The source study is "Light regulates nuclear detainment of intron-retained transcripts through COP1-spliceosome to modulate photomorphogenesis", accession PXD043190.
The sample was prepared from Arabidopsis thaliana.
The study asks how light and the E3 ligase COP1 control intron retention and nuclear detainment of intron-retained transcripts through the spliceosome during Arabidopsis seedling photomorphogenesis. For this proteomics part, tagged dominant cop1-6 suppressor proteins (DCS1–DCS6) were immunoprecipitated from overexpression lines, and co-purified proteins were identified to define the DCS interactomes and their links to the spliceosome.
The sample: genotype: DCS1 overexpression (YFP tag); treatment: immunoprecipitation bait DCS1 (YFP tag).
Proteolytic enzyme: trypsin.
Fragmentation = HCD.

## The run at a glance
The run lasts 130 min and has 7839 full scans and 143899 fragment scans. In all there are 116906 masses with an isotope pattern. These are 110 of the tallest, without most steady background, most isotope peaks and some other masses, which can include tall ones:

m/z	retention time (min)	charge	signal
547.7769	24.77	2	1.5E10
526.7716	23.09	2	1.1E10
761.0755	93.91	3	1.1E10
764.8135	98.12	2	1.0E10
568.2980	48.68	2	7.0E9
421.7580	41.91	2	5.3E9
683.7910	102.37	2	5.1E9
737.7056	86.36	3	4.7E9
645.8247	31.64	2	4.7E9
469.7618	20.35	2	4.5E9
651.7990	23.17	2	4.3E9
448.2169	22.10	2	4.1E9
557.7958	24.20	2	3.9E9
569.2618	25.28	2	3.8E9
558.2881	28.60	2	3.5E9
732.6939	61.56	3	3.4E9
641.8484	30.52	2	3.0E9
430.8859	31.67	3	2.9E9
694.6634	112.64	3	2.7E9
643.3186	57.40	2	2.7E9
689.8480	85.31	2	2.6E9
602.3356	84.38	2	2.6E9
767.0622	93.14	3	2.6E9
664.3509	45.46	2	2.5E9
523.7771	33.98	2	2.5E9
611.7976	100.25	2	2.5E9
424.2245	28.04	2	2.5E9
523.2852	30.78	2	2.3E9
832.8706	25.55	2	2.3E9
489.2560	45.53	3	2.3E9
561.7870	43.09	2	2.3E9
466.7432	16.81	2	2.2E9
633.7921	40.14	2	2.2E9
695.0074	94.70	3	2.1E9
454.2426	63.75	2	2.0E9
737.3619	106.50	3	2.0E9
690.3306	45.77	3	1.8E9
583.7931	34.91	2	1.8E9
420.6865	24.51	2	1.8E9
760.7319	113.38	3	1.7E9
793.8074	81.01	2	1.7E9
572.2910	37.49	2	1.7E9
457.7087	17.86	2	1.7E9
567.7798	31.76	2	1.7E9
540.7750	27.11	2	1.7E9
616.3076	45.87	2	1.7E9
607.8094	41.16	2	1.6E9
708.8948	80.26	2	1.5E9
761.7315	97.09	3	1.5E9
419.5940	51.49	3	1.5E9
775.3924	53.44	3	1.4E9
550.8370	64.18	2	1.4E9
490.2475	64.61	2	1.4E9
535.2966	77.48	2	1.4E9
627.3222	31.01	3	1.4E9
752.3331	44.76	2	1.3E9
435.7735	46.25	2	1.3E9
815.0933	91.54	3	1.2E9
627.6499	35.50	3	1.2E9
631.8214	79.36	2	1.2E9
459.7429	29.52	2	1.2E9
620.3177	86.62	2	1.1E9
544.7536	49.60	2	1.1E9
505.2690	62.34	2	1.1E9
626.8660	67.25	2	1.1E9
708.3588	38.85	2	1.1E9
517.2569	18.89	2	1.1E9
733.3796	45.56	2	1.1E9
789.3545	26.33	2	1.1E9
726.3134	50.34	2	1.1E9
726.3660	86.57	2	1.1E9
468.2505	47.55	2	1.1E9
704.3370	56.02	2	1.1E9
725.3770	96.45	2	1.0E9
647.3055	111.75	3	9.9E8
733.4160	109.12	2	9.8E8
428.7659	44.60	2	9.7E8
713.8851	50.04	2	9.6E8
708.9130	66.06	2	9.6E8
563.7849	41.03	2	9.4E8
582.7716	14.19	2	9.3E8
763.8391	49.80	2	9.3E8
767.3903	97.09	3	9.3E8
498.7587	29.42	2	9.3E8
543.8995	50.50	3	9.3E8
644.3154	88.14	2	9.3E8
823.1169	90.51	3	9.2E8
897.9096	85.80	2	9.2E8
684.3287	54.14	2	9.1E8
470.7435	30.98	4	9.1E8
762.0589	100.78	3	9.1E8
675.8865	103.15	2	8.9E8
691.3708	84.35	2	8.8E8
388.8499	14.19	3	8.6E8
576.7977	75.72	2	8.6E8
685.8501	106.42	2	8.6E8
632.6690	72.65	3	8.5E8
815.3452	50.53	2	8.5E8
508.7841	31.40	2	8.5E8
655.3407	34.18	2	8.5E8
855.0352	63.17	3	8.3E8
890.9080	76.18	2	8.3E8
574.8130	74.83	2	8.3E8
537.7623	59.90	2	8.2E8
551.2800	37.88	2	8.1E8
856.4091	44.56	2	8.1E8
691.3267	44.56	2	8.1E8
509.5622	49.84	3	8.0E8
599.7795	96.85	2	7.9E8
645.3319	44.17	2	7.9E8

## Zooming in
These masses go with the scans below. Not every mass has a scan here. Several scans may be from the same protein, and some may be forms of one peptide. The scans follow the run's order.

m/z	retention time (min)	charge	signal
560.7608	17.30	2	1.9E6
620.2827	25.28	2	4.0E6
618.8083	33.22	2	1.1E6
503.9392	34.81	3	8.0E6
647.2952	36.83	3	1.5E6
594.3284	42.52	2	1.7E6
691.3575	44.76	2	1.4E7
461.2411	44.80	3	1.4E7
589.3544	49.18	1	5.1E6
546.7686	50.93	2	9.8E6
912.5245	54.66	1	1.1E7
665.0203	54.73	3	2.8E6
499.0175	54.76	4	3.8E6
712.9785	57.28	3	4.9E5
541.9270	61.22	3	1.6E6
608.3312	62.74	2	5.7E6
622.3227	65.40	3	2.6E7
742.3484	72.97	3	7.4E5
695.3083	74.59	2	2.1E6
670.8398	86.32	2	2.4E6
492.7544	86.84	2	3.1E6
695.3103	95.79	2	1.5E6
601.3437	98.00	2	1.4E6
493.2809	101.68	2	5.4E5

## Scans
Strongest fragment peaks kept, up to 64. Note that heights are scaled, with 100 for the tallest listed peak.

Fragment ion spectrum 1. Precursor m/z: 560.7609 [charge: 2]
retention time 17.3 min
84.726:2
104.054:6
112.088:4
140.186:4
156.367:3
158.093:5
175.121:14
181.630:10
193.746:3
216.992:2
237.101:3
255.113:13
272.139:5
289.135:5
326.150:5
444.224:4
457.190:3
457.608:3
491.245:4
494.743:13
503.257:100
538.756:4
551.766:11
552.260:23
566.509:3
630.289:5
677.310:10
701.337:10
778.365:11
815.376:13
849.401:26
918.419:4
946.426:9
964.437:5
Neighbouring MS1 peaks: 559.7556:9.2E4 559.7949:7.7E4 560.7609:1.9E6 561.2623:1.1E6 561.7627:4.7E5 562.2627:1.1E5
Shortlist:
1) DRATDAANMR | confident
Fragment ions:
503.257: y9 2+
849.401: y8
552.260: p-NH3 2+
175.121: y1
255.113: b2-NH3
815.376: b8
494.743: y9-NH3 2+
778.365: y7
551.766: p-H2O 2+
677.310: y6
701.337: b7
946.426: b9
104.054: immonium M
289.135: y2-NH3
630.289: b6
158.093: y1-NH3
326.150: b3-NH3
272.139: b2
444.224: b4
491.245: y4
918.419: a9
112.088: immonium R-NH3

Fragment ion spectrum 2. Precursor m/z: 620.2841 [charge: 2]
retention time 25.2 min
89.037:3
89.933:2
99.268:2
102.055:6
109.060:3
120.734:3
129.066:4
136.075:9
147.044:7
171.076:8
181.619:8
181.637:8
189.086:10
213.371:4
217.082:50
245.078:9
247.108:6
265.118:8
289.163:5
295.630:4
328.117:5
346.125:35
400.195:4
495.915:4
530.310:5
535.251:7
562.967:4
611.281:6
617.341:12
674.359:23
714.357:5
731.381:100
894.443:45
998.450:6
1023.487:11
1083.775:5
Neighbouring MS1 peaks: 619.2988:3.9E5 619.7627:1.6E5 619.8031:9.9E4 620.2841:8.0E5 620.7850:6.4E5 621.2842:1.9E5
Shortlist:
1) TDEYGGSLQNR | confident
Fragment ions:
731.381: y7
217.082: b2
894.443: y8
346.125: b3
674.359: y6
617.341: y5
1023.487: y9
189.086: a2
136.075: immonium Y
245.078: int DE
611.281: p-H2O 2+
102.055: immonium E
289.163: y2
328.117: b3-H2O
714.357: y7-NH3
530.310: y4
400.195: y3-NH3

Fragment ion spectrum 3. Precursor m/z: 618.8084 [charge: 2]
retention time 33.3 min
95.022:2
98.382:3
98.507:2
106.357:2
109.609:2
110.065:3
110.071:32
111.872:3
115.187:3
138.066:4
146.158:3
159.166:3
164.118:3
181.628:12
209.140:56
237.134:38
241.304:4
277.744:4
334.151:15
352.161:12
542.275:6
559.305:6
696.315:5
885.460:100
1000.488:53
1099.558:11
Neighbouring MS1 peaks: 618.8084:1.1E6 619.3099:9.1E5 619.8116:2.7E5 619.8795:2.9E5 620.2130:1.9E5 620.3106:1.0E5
Shortlist:
1) HVDPTQPTWR | probable
Fragment ions:
885.460: y7
209.140: a2
1000.488: y8
237.134: b2
110.071: immonium H
334.151: b3-H2O
352.161: b3
1099.558: y9
559.305: y4
542.275: y4-NH3

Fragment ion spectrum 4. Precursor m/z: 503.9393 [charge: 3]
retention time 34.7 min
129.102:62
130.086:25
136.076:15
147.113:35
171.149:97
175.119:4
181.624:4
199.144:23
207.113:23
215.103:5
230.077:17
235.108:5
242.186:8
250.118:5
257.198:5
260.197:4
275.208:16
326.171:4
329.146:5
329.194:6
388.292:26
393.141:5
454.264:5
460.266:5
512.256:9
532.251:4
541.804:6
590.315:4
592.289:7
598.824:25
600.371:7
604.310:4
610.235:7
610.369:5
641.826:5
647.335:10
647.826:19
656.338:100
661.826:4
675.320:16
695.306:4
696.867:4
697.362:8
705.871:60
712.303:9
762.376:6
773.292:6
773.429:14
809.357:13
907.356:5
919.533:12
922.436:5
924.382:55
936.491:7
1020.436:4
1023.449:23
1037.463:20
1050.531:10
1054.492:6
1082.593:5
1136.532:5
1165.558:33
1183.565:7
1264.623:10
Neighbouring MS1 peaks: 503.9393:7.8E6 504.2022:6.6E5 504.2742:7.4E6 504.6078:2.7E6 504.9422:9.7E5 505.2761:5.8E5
Shortlist:
1) VVDNYYRPDLKK | confident
Fragment ions:
656.338: y10 2+
171.149: a2
129.102: y1-H2O
705.871: y11 2+
147.113: y1
388.292: y3
598.824: y9 2+
130.086: y1-NH3
199.144: b2
647.826: y10-NH3 2+
230.077: int DN
275.208: y2
136.076: immonium Y
919.533: y7
647.335: y10-H2O 2+
697.362: y11-NH3 2+
242.186: int LK
600.371: y5
541.804: y8 2+
1082.593: y8
393.141: int DNY
329.146: int VDN
215.103: int VD
454.264: int PDLK
257.198: y2-H2O
532.251: int YRPD
696.867: y11-H2O 2+
590.315: y9-NH3 2+
326.171: int PDL

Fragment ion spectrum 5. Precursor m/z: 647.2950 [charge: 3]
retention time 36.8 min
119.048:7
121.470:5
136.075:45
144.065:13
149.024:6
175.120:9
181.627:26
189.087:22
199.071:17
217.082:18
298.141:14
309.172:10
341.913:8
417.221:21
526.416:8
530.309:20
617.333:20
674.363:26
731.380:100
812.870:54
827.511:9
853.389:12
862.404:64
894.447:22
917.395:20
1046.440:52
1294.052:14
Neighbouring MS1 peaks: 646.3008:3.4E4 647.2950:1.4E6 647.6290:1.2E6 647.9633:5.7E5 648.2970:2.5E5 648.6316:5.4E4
Against scan 2, the neutral mass is about 700.31 Da heavier. The peaks in common include scan 2's y4, y5, y6, y7 and y8. Shifted by that mass: scan 2's b2 to 917.395 (b8 here), b3 to 1046.440 (b9 here).
Shortlist:
1) DTVNDRTDEYGGSLQNR | confident
Fragment ions:
731.380: y7
862.404: y15 2+
812.870: y14 2+
1046.440: b9
136.075: immonium Y
674.363: y6
894.447: y8
189.087: a2
417.221: y3
530.309: y4
617.333: y5
917.395: b8
217.082: b2
199.071: b2-H2O
298.141: b3-H2O
309.172: y5 2+
175.120: y1

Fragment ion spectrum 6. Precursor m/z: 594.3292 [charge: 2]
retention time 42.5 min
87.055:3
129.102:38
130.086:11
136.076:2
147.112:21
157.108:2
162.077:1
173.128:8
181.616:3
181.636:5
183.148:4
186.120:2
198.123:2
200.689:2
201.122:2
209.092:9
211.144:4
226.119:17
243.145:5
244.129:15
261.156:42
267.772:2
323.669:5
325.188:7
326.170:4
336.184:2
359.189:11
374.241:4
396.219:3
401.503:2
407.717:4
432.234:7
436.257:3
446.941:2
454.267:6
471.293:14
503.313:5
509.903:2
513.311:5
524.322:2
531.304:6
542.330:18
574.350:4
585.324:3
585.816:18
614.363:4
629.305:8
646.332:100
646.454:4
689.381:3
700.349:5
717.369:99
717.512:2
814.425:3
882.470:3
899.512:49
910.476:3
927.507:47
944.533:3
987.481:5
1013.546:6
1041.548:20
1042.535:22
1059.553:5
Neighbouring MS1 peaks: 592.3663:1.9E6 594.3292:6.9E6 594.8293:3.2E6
Shortlist:
1) RFQVDAPLNK | confident
Fragment ions:
646.332: b5
717.369: b6
899.512: a8
927.507: b8
261.156: y2
129.102: y1-H2O
147.112: y1
1041.548: b9
542.330: y5
585.816: p-NH3 2+
244.129: y2-NH3
471.293: y4
359.189: b6 2+
130.086: y1-NH3
629.305: b5-NH3
325.188: int PLN
432.234: b3
454.267: y4-NH3
1013.546: y9-H2O
531.304: b4
243.145: y2-H2O
503.313: a4
700.349: b6-NH3
323.669: b5 2+
183.148: int PL-CO
211.144: int PL
407.717: b7 2+
374.241: y3
814.425: b7
585.324: p-H2O 2+
910.476: b8-NH3
87.055: immonium N

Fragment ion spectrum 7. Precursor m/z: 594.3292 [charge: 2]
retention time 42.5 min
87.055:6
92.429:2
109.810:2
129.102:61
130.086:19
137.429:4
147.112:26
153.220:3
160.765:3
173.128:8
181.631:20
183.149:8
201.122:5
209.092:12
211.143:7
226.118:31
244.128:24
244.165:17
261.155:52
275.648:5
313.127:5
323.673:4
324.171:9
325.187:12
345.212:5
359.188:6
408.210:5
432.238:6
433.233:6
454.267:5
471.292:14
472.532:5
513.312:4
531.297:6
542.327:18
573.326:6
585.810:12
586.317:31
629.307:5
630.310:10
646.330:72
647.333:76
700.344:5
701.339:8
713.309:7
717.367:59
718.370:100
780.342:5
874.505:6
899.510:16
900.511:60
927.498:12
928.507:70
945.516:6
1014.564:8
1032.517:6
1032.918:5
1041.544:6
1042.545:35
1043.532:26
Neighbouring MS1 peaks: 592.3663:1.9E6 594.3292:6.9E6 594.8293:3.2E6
Same precursor as scan 6 and at about the same time. The peaks in common include scan 6's b6, b6 2+, b8, b9, y1, y2, y4 and y5.
Shortlist:
1) RFQVDAPLNK | confident
Fragment ions:
646.330: b5
129.102: y1-H2O
717.367: b6
261.155: y2
147.112: y1
244.128: y2-NH3
130.086: y1-NH3
542.327: y5
899.510: a8
471.292: y4
927.498: b8
325.187: int PLN
585.810: p-NH3 2+
432.238: b3
359.188: b6 2+
531.297: b4
1041.544: b9
87.055: immonium N
700.344: b6-NH3
629.307: b5-NH3
454.267: y4-NH3
323.673: b5 2+

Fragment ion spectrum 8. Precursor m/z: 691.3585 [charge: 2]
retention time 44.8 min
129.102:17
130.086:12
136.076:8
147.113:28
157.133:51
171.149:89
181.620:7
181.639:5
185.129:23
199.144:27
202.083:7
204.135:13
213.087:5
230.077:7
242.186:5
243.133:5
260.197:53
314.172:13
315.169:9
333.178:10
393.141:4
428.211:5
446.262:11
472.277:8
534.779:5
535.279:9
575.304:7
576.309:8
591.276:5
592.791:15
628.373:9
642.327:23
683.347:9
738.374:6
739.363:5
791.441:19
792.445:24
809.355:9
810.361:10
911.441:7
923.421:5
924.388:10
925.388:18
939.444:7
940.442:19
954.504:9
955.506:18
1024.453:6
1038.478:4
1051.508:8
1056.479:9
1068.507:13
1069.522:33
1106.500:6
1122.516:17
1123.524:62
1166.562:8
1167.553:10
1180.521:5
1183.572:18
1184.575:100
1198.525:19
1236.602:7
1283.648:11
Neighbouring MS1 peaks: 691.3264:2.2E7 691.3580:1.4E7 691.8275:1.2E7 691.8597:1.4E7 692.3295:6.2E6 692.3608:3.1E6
Against scan 4, the neutral mass is about 128.09 Da lighter. Shared peaks include that scan's b2 and y1. Moved by the same mass, divided by the ion's charge: scan 4's y3 to 260.197 (y2 here), y5 to 472.277 (y4 here), y7 to 791.441 (y6 here), y8 to 954.504 (y7 here), y9 2+ to 534.779 (y8 2+ here).
Shortlist:
1) VVDNYYRPDLK | confident
Fragment ions:
171.149: a2
260.197: y2
147.113: y1
199.144: b2
791.441: y6
1183.572: y9
1122.516: b9
129.102: y1-H2O
314.172: b3
130.086: y1-NH3
628.373: y5
954.504: y7
472.277: y4
136.076: immonium Y
242.186: y2-H2O
428.211: b4
591.276: b5
534.779: y8 2+
393.141: int DNY

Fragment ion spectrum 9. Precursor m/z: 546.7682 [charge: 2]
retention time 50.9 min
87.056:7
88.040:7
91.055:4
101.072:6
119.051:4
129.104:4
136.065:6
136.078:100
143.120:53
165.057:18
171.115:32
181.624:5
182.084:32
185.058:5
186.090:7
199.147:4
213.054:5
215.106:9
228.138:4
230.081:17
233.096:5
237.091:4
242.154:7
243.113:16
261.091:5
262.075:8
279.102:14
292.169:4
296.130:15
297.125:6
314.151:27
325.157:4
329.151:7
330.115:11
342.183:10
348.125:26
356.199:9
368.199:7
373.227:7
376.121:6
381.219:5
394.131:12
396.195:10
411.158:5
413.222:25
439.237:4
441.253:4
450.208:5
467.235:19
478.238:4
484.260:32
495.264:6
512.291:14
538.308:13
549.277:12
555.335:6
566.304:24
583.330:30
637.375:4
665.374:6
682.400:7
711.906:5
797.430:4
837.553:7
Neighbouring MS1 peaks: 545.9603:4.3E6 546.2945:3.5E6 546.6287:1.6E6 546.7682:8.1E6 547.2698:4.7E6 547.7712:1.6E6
Shortlist:
1) AVANQVVDNY | confident
Fragment ions:
136.078: immonium Y
143.120: a2
182.084: y1
484.260: b5
171.115: b2
583.330: b6
314.151: int ANQ
413.222: int VANQ
566.304: b6-NH3
467.235: b5-NH3
230.081: int DN
243.113: int NQ
296.130: y2
279.102: y2-NH3
394.131: y3-NH3
342.183: int NQV
356.199: b4
215.106: int VD
87.056: immonium N
186.090: int AN
242.154: b3
88.040: immonium D
329.151: int VDN
682.400: b7
665.374: b7-NH3
101.072: immonium Q
555.335: a6
411.158: y3
228.138: int QV
797.430: b8
441.253: int NQVV
199.147: int VV

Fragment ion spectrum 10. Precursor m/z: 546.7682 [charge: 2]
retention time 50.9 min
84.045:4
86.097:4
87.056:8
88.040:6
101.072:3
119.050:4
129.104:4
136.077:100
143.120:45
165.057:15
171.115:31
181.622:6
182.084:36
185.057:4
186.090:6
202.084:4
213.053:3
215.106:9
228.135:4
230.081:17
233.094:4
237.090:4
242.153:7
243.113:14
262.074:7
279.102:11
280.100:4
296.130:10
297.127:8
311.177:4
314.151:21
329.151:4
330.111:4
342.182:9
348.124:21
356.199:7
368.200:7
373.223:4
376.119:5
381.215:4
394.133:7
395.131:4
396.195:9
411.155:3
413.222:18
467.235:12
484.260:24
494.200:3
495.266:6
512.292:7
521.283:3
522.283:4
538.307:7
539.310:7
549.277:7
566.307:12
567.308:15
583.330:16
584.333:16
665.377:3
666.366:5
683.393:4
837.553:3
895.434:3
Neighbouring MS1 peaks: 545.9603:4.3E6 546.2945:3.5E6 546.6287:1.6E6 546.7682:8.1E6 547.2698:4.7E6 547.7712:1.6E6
Same precursor as scan 9 and at about the same time. Shared peaks include scan 9's b2, b3, b4, b5, b6, y1, y2 and y3.
Shortlist:
1) AVANQVVDNY | confident
Fragment ions:
136.077: immonium Y
143.120: a2
182.084: y1
171.115: b2
484.260: b5
314.151: int ANQ
413.222: int VANQ
230.081: int DN
583.330: b6
243.113: int NQ
566.307: b6-NH3
467.235: b5-NH3
279.102: y2-NH3
296.130: y2
215.106: int VD
342.182: int NQV
87.056: immonium N
394.133: y3-NH3
356.199: b4
242.153: b3
186.090: int AN
88.040: immonium D
84.045: immonium Q-NH3
202.084: int DN-CO
329.151: int VDN
411.155: y3
665.377: b7-NH3
101.072: immonium Q

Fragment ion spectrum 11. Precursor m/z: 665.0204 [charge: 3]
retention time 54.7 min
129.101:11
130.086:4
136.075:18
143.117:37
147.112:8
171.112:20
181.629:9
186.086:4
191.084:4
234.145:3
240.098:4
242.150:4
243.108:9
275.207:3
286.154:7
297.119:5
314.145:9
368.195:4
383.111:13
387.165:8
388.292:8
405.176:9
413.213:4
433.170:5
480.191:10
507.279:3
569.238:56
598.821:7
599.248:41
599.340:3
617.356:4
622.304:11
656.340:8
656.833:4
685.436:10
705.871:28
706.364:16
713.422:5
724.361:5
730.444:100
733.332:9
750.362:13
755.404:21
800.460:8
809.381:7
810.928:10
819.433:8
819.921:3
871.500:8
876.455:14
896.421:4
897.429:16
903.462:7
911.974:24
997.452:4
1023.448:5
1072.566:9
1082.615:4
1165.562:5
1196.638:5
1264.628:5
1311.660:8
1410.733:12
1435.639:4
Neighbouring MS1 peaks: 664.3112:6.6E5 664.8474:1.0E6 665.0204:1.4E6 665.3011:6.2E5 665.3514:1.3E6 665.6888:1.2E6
Relative to scan 4, this peptide measures about 483.24 Da heavier. Shared peaks include scan 4's y1, y2, y3, y9 2+, y10 2+ and y11 2+.
Shortlist:
1) AVANQVVDNYYRPDLKK | confident
Fragment ions:
143.117: a2
705.871: y11 2+
911.974: y15 2+
755.404: y12 2+
171.112: b2
136.075: immonium Y
876.455: y14 2+
1410.733: y11
129.101: y1-H2O
810.928: y13-NH3 2+
314.145: int ANQ
819.433: y13 2+
656.340: y10 2+
1311.660: y10
388.292: y3
147.112: y1
903.462: y15-NH3 2+
598.821: y9 2+
1196.638: y9
242.150: b3
130.086: y1-NH3
413.213: int VANQ
275.207: y2

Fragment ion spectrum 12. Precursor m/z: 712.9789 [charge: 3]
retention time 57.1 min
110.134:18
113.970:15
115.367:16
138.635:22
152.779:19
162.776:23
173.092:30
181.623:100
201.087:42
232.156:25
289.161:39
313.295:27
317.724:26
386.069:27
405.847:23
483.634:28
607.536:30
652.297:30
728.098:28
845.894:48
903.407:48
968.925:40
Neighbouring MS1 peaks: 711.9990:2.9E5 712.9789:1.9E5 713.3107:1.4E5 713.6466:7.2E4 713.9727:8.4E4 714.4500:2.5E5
Shortlist:
1) AEMDGGNLREDAPETFDNR | probable
Fragment ions:
845.894: y15 2+
903.407: y16 2+
201.087: b2
968.925: y17 2+
289.161: y2
173.092: a2
652.297: y5

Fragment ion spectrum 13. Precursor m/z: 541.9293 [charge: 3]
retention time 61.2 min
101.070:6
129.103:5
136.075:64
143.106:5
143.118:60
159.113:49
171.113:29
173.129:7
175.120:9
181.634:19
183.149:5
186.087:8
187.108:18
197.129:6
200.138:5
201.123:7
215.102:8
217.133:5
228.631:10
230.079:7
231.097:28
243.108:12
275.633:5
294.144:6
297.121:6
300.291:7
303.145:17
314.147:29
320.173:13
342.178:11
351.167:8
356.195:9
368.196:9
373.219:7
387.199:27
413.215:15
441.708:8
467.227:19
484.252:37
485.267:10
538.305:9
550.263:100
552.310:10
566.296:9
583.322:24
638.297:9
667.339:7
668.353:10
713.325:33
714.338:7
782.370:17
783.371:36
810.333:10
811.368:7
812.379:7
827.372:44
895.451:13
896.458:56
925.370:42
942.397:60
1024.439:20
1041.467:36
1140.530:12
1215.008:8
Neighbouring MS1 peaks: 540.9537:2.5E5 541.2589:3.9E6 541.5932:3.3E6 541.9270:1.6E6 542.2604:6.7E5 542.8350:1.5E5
Compared with scan 11, this peptide measures about 369.27 Da lighter. Shared peaks include scan 11's b2. Moved by the same mass: scan 11's y9 to 827.372 (y6 here), y10 to 942.397 (y7 here), y11 to 1041.467 (y8 here).
Shortlist:
1) AVANQVVDNYYRPD | confident
Fragment ions:
550.263: y4
136.075: immonium Y
143.118: a2
942.397: y7
827.372: y6
925.370: y7-NH3
484.252: b5
1041.467: y8
713.325: y5
314.147: int ANQ
171.113: b2
231.097: y2
387.199: y3
583.322: b6
1024.439: y8-NH3
467.227: b5-NH3
187.108: int VD-CO
413.215: int VANQ
320.173: int YR
1140.530: y9
243.108: int NQ
342.178: int NQV
810.333: y6-NH3
566.296: b6-NH3
356.195: b4
215.102: int VD
186.087: int AN
230.079: int DN
101.070: immonium Q
275.633: y4 2+

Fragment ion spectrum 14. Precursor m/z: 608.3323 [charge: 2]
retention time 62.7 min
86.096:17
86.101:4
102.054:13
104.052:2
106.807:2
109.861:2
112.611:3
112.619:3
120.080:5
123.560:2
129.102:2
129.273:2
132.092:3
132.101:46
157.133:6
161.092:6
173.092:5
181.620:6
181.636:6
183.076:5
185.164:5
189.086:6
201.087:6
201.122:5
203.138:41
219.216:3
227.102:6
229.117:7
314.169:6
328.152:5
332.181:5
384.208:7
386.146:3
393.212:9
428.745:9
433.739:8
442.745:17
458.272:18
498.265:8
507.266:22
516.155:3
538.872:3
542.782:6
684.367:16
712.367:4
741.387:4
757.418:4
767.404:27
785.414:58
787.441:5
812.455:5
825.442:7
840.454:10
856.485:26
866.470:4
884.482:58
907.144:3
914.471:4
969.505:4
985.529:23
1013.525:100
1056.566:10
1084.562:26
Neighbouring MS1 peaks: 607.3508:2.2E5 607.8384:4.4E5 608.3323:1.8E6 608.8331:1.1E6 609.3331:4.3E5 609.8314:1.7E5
Shortlist:
1) TSLRPETVEAL | confident
Fragment ions:
1013.525: b9
884.482: b8
785.414: b7
132.101: y1
203.138: y2
767.404: b7-H2O
856.485: a8
1084.562: b10
985.529: a9
507.266: b9 2+
458.272: b4
86.096: immonium L/I
442.745: b8 2+
684.367: b6
102.054: immonium E
1056.566: a10
393.212: b7 2+
433.739: b8-H2O 2+
498.265: b9-H2O 2+
229.117: int VE
384.208: b7-H2O 2+
201.087: int EA
227.102: int PE
189.086: b2
542.782: b10 2+
314.169: y3-H2O
161.092: a2
173.092: int EA-CO
201.122: int SL
183.076: int EA-H2O
332.181: y3
328.152: int PET
866.470: b8-H2O
757.418: a7

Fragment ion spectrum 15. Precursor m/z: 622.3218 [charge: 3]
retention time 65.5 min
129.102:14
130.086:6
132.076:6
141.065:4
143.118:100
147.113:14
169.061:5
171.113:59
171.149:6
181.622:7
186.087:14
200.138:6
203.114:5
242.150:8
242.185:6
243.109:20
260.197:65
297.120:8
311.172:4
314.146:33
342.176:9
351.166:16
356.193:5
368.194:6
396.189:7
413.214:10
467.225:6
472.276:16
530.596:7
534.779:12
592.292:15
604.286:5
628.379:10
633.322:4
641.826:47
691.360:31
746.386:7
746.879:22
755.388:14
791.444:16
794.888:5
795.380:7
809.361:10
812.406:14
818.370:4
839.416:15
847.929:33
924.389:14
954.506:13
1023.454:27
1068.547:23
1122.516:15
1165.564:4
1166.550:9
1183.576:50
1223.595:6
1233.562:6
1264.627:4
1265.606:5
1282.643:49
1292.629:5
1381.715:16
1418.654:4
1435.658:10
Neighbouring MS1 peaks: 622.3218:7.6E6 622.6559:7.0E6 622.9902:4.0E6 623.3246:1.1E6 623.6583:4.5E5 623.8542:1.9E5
Against scan 11, this peptide measures about 128.10 Da lighter. Recurring here: scan 11's b2, b3 and y1. Shifted by that mass, divided by the ion's charge: scan 11's y3 to 260.197 (y2 here), y9 to 1068.547 (y8 here), y9 2+ to 534.779 (y8 2+ here), y10 to 1183.576 (y9 here), y10 2+ to 592.292 (y9 2+ here).
Shortlist:
1) AVANQVVDNYYRPDLK | confident
Fragment ions:
143.118: a2
260.197: y2
171.113: b2
1183.576: y9
1282.643: y10
641.826: y10 2+
847.929: y14 2+
314.146: int ANQ
691.360: y11 2+
1068.547: y8
746.879: y12-NH3 2+
243.109: int NQ
791.444: y6
1381.715: y11
472.276: y4
592.292: y9 2+
839.416: y14-NH3 2+
186.087: int AN
812.406: y13 2+
147.113: y1
755.388: y12 2+
129.102: y1-H2O
954.506: y7
534.779: y8 2+
628.379: y5
413.214: int VANQ
342.176: int NQV
1166.550: y9-NH3
242.150: b3
746.386: y12-H2O 2+
242.185: y2-H2O
130.086: y1-NH3
467.225: b5-NH3
1265.606: y10-NH3
356.193: b4
1165.564: y9-H2O
1264.627: y10-H2O

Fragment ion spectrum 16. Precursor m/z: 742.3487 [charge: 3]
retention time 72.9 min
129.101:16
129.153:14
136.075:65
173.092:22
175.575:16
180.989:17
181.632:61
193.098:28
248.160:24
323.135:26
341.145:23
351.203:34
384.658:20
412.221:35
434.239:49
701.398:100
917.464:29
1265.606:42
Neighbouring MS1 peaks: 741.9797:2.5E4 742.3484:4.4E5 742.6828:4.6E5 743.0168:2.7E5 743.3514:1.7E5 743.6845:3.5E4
Shortlist:
1) EATGVSDTAQGYQDTPGIWTK | probable
Fragment ions:
701.398: y6
136.075: immonium Y
434.239: y3
1265.606: y11
351.203: y6 2+
917.464: y8
248.160: y2
341.145: b4-H2O
173.092: a2
129.101: y1-H2O

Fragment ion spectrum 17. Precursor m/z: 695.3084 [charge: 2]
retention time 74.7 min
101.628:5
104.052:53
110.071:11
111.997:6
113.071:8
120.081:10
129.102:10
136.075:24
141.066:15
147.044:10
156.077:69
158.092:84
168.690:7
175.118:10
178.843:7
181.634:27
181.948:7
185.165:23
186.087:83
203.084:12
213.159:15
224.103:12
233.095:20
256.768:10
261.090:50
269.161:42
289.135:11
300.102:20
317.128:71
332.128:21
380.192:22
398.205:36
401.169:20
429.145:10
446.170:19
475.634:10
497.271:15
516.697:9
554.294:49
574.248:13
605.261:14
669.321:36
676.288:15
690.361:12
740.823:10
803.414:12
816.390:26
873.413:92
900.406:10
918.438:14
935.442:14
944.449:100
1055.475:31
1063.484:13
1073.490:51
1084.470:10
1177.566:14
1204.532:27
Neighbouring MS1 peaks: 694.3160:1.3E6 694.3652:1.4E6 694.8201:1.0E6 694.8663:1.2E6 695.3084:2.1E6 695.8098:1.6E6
Shortlist:
1) NAMEAGFDGVEIH | confident
Fragment ions:
944.449: y9
873.413: y8
158.092: a2
186.087: b2
317.128: b3
156.077: y1
104.052: immonium M
1073.490: y10
261.090: int ME
554.294: y5
269.161: y2
669.321: y6
398.205: y3
1055.475: y10-H2O
1204.532: y11
816.390: y7
380.192: y3-H2O
332.128: int AME
401.169: int DGVE
300.102: b3-NH3
233.095: int ME-CO
446.170: b4
497.271: y4
203.084: int AM
289.135: a3
110.071: immonium H
120.081: immonium F
429.145: b4-NH3

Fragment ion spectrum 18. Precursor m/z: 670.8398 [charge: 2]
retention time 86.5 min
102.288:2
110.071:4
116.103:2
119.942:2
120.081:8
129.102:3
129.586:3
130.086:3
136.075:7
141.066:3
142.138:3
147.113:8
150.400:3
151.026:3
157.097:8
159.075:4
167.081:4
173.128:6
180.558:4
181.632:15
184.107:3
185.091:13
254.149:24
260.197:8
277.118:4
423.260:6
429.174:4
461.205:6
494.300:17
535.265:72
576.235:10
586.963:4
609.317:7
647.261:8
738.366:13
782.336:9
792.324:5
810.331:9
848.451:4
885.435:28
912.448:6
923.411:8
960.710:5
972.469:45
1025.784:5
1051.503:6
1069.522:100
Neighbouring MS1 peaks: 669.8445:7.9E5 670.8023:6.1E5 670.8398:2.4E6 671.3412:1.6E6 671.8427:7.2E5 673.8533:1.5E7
Shortlist:
1) ASIPSFEDAYLK | confident
Fragment ions:
1069.522: y9
535.265: y9 2+
972.469: y8
885.435: y7
254.149: b3-H2O
494.300: y4
185.091: int PS
738.366: y6
147.113: y1
120.081: immonium F
260.197: y2
157.097: int PS-CO
136.075: immonium Y
609.317: y5
461.205: int PSFE
423.260: y3
1051.503: y9-H2O
159.075: b2
167.081: int PS-H2O
277.118: int FE
130.086: y1-NH3
129.102: y1-H2O
141.066: b2-H2O

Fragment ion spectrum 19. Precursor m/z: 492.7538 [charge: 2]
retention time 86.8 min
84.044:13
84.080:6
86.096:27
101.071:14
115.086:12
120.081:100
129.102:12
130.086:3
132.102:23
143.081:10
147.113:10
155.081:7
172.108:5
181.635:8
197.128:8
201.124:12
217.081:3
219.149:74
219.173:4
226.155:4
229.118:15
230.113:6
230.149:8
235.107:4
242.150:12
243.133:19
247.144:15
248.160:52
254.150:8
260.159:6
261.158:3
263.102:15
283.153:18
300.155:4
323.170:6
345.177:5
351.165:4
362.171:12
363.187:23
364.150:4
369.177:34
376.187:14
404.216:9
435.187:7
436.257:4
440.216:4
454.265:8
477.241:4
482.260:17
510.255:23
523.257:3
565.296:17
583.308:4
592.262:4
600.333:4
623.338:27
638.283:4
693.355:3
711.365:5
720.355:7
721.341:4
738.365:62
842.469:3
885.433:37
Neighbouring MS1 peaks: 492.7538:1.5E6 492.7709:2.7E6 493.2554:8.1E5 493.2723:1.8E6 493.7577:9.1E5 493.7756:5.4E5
Shortlist:
1) VFDLFDTK | confident
Fragment ions:
120.081: immonium F
219.149: a2
738.365: y6
248.160: y2
885.433: y7
623.338: y5
86.096: immonium L/I
510.255: y4
363.187: y3
229.118: int DL
263.102: int FD
247.144: b2
376.187: int FDL
201.124: int DL-CO
129.102: y1-H2O
362.171: b3
147.113: y1
230.149: y2-H2O
720.355: y6-H2O
84.080: immonium K-NH3
345.177: y3-H2O
364.150: int FDT
235.107: int FD-CO
721.341: y6-NH3
261.158: int LF
130.086: y1-NH3
217.081: int DT
523.257: int FDLF

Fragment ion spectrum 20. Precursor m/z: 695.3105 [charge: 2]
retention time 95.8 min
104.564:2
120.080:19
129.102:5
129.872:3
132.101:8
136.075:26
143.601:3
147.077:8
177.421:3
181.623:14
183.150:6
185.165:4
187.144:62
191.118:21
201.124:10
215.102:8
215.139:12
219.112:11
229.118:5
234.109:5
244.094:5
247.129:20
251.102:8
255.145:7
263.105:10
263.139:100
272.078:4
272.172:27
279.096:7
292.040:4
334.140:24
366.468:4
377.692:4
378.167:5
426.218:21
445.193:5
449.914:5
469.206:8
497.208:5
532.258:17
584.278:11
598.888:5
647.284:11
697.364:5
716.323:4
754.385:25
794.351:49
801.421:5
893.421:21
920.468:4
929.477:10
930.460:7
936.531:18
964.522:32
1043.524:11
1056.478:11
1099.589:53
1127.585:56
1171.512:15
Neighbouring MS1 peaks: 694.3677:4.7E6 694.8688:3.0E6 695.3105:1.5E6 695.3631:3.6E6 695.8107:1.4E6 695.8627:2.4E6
Shortlist:
1) AFDYVFDMEPR | confident
Fragment ions:
794.351: y6
272.172: y2
136.075: immonium Y
334.140: b3
893.421: y7
191.118: a2
120.080: immonium F
532.258: y4
1171.512: y9
647.284: y5
219.112: b2
1056.478: y8
469.206: a4
255.145: y2-NH3
378.167: int DYV
497.208: b4

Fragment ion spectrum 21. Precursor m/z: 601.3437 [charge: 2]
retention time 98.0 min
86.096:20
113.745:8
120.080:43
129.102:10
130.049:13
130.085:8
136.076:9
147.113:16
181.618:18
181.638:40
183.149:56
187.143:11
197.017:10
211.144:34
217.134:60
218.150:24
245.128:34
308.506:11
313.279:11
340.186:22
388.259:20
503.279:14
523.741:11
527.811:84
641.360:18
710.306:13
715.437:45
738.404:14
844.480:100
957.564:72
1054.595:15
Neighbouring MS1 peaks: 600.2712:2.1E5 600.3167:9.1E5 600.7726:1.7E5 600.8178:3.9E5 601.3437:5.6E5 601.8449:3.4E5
Shortlist:
1) FPLEIVDAVAK | confident
Fragment ions:
844.480: y8
527.811: y10 2+
957.564: y9
217.134: a2
183.149: int PL-CO
715.437: y7
120.080: immonium F
245.128: b2
211.144: int PL
218.150: y2
340.186: int PLE
86.096: immonium L/I
388.259: y4
147.113: y1
503.279: y5
129.102: y1-H2O
130.085: y1-NH3

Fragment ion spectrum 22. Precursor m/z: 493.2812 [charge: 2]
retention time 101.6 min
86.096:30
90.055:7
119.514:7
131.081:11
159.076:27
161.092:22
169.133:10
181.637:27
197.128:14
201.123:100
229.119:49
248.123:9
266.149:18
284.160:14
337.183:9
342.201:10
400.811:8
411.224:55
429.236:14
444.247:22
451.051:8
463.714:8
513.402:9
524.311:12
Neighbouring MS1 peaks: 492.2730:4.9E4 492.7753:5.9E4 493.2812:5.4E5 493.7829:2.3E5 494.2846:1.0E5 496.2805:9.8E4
Shortlist:
1) DILSIPVSAA | confident
Fragment ions:
201.123: a2
411.224: b4-H2O
229.119: b2
86.096: immonium L/I
159.076: int SA
444.247: y5
161.092: y2
266.149: int PVS-H2O
197.128: int PV
429.236: b4
284.160: int PVS
524.311: b5-H2O
131.081: int SA-CO
169.133: int PV-CO
342.201: b3
248.123: y3
90.055: y1

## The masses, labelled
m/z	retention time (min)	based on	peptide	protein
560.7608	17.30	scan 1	DRATDAANMR	GPAT8
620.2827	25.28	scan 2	TDEYGGSLQNR	OPR1 (or a close relative)
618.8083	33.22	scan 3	HVDPTQPTWR	BGLU26
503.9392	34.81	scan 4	VVDNYYRPDLKK	RPL28A (or a close relative)
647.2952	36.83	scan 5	DTVNDRTDEYGGSLQNR	OPR1
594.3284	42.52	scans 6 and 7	RFQVDAPLNK	OPR1
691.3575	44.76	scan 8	VVDNYYRPDLK	RPL28A (or a close relative)
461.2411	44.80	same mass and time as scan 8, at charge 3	VVDNYYRPDLK	RPL28A (or a close relative)
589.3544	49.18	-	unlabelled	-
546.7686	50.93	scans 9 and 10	AVANQVVDNY	RPL28A
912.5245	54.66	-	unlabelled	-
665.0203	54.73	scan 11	AVANQVVDNYYRPDLKK	RPL28A
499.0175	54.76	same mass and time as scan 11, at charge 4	AVANQVVDNYYRPDLKK	RPL28A
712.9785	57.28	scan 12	AEMDGGNLREDAPETFDNR	GATC
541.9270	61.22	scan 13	AVANQVVDNYYRPD	RPL28A
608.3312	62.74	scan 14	TSLRPETVEAL	HAT
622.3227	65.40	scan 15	AVANQVVDNYYRPDLK	RPL28A
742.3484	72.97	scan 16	EATGVSDTAQGYQDTPGIWTK	OPR1
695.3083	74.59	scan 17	NAMEAGFDGVEIH	OPR1 (or a close relative)
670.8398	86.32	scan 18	ASIPSFEDAYLK	GATC
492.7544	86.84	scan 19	VFDLFDTK	hypothetical protein (A0A7G2EYI2) (or a close relative)
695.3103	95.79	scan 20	AFDYVFDMEPR	HAT
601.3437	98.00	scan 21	FPLEIVDAVAK	OPR1
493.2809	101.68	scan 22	DILSIPVSAA	HAT

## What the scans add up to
- Scans 2, 5, 6, 7, 16, 17 and 21: 6 peptides of 12-oxophytodienoate reductase 1 (OPR1, Q8LAH7). These scans cover residues 63-83, 171-183, 196-212, 215-225 and 338-347 of its 372 residues. 2 of the peptides could also come from a close relative.
- Scans 4, 8, 9, 10, 11, 13 and 15: 6 peptides of Large ribosomal subunit protein eL28z (RPL28A, O82204). These scans cover residues 100-116 of its 143 residues. 2 of the peptides could also come from a close relative.
- Scans 12 and 18: 2 peptides of Glutamyl-tRNA(Gln) amidotransferase subunit C, chloroplastic/mitochondrial (GATC, A0A7G2F5J0). These scans cover residues 848-866 and 871-882 of its 890 residues.
- Scans 14, 20 and 22: 3 peptides of Zinc finger BED domain-containing protein DAYSLEEPER (HAT, Q9M2N5). These scans cover residues 630-650 and 657-667 of its 696 residues.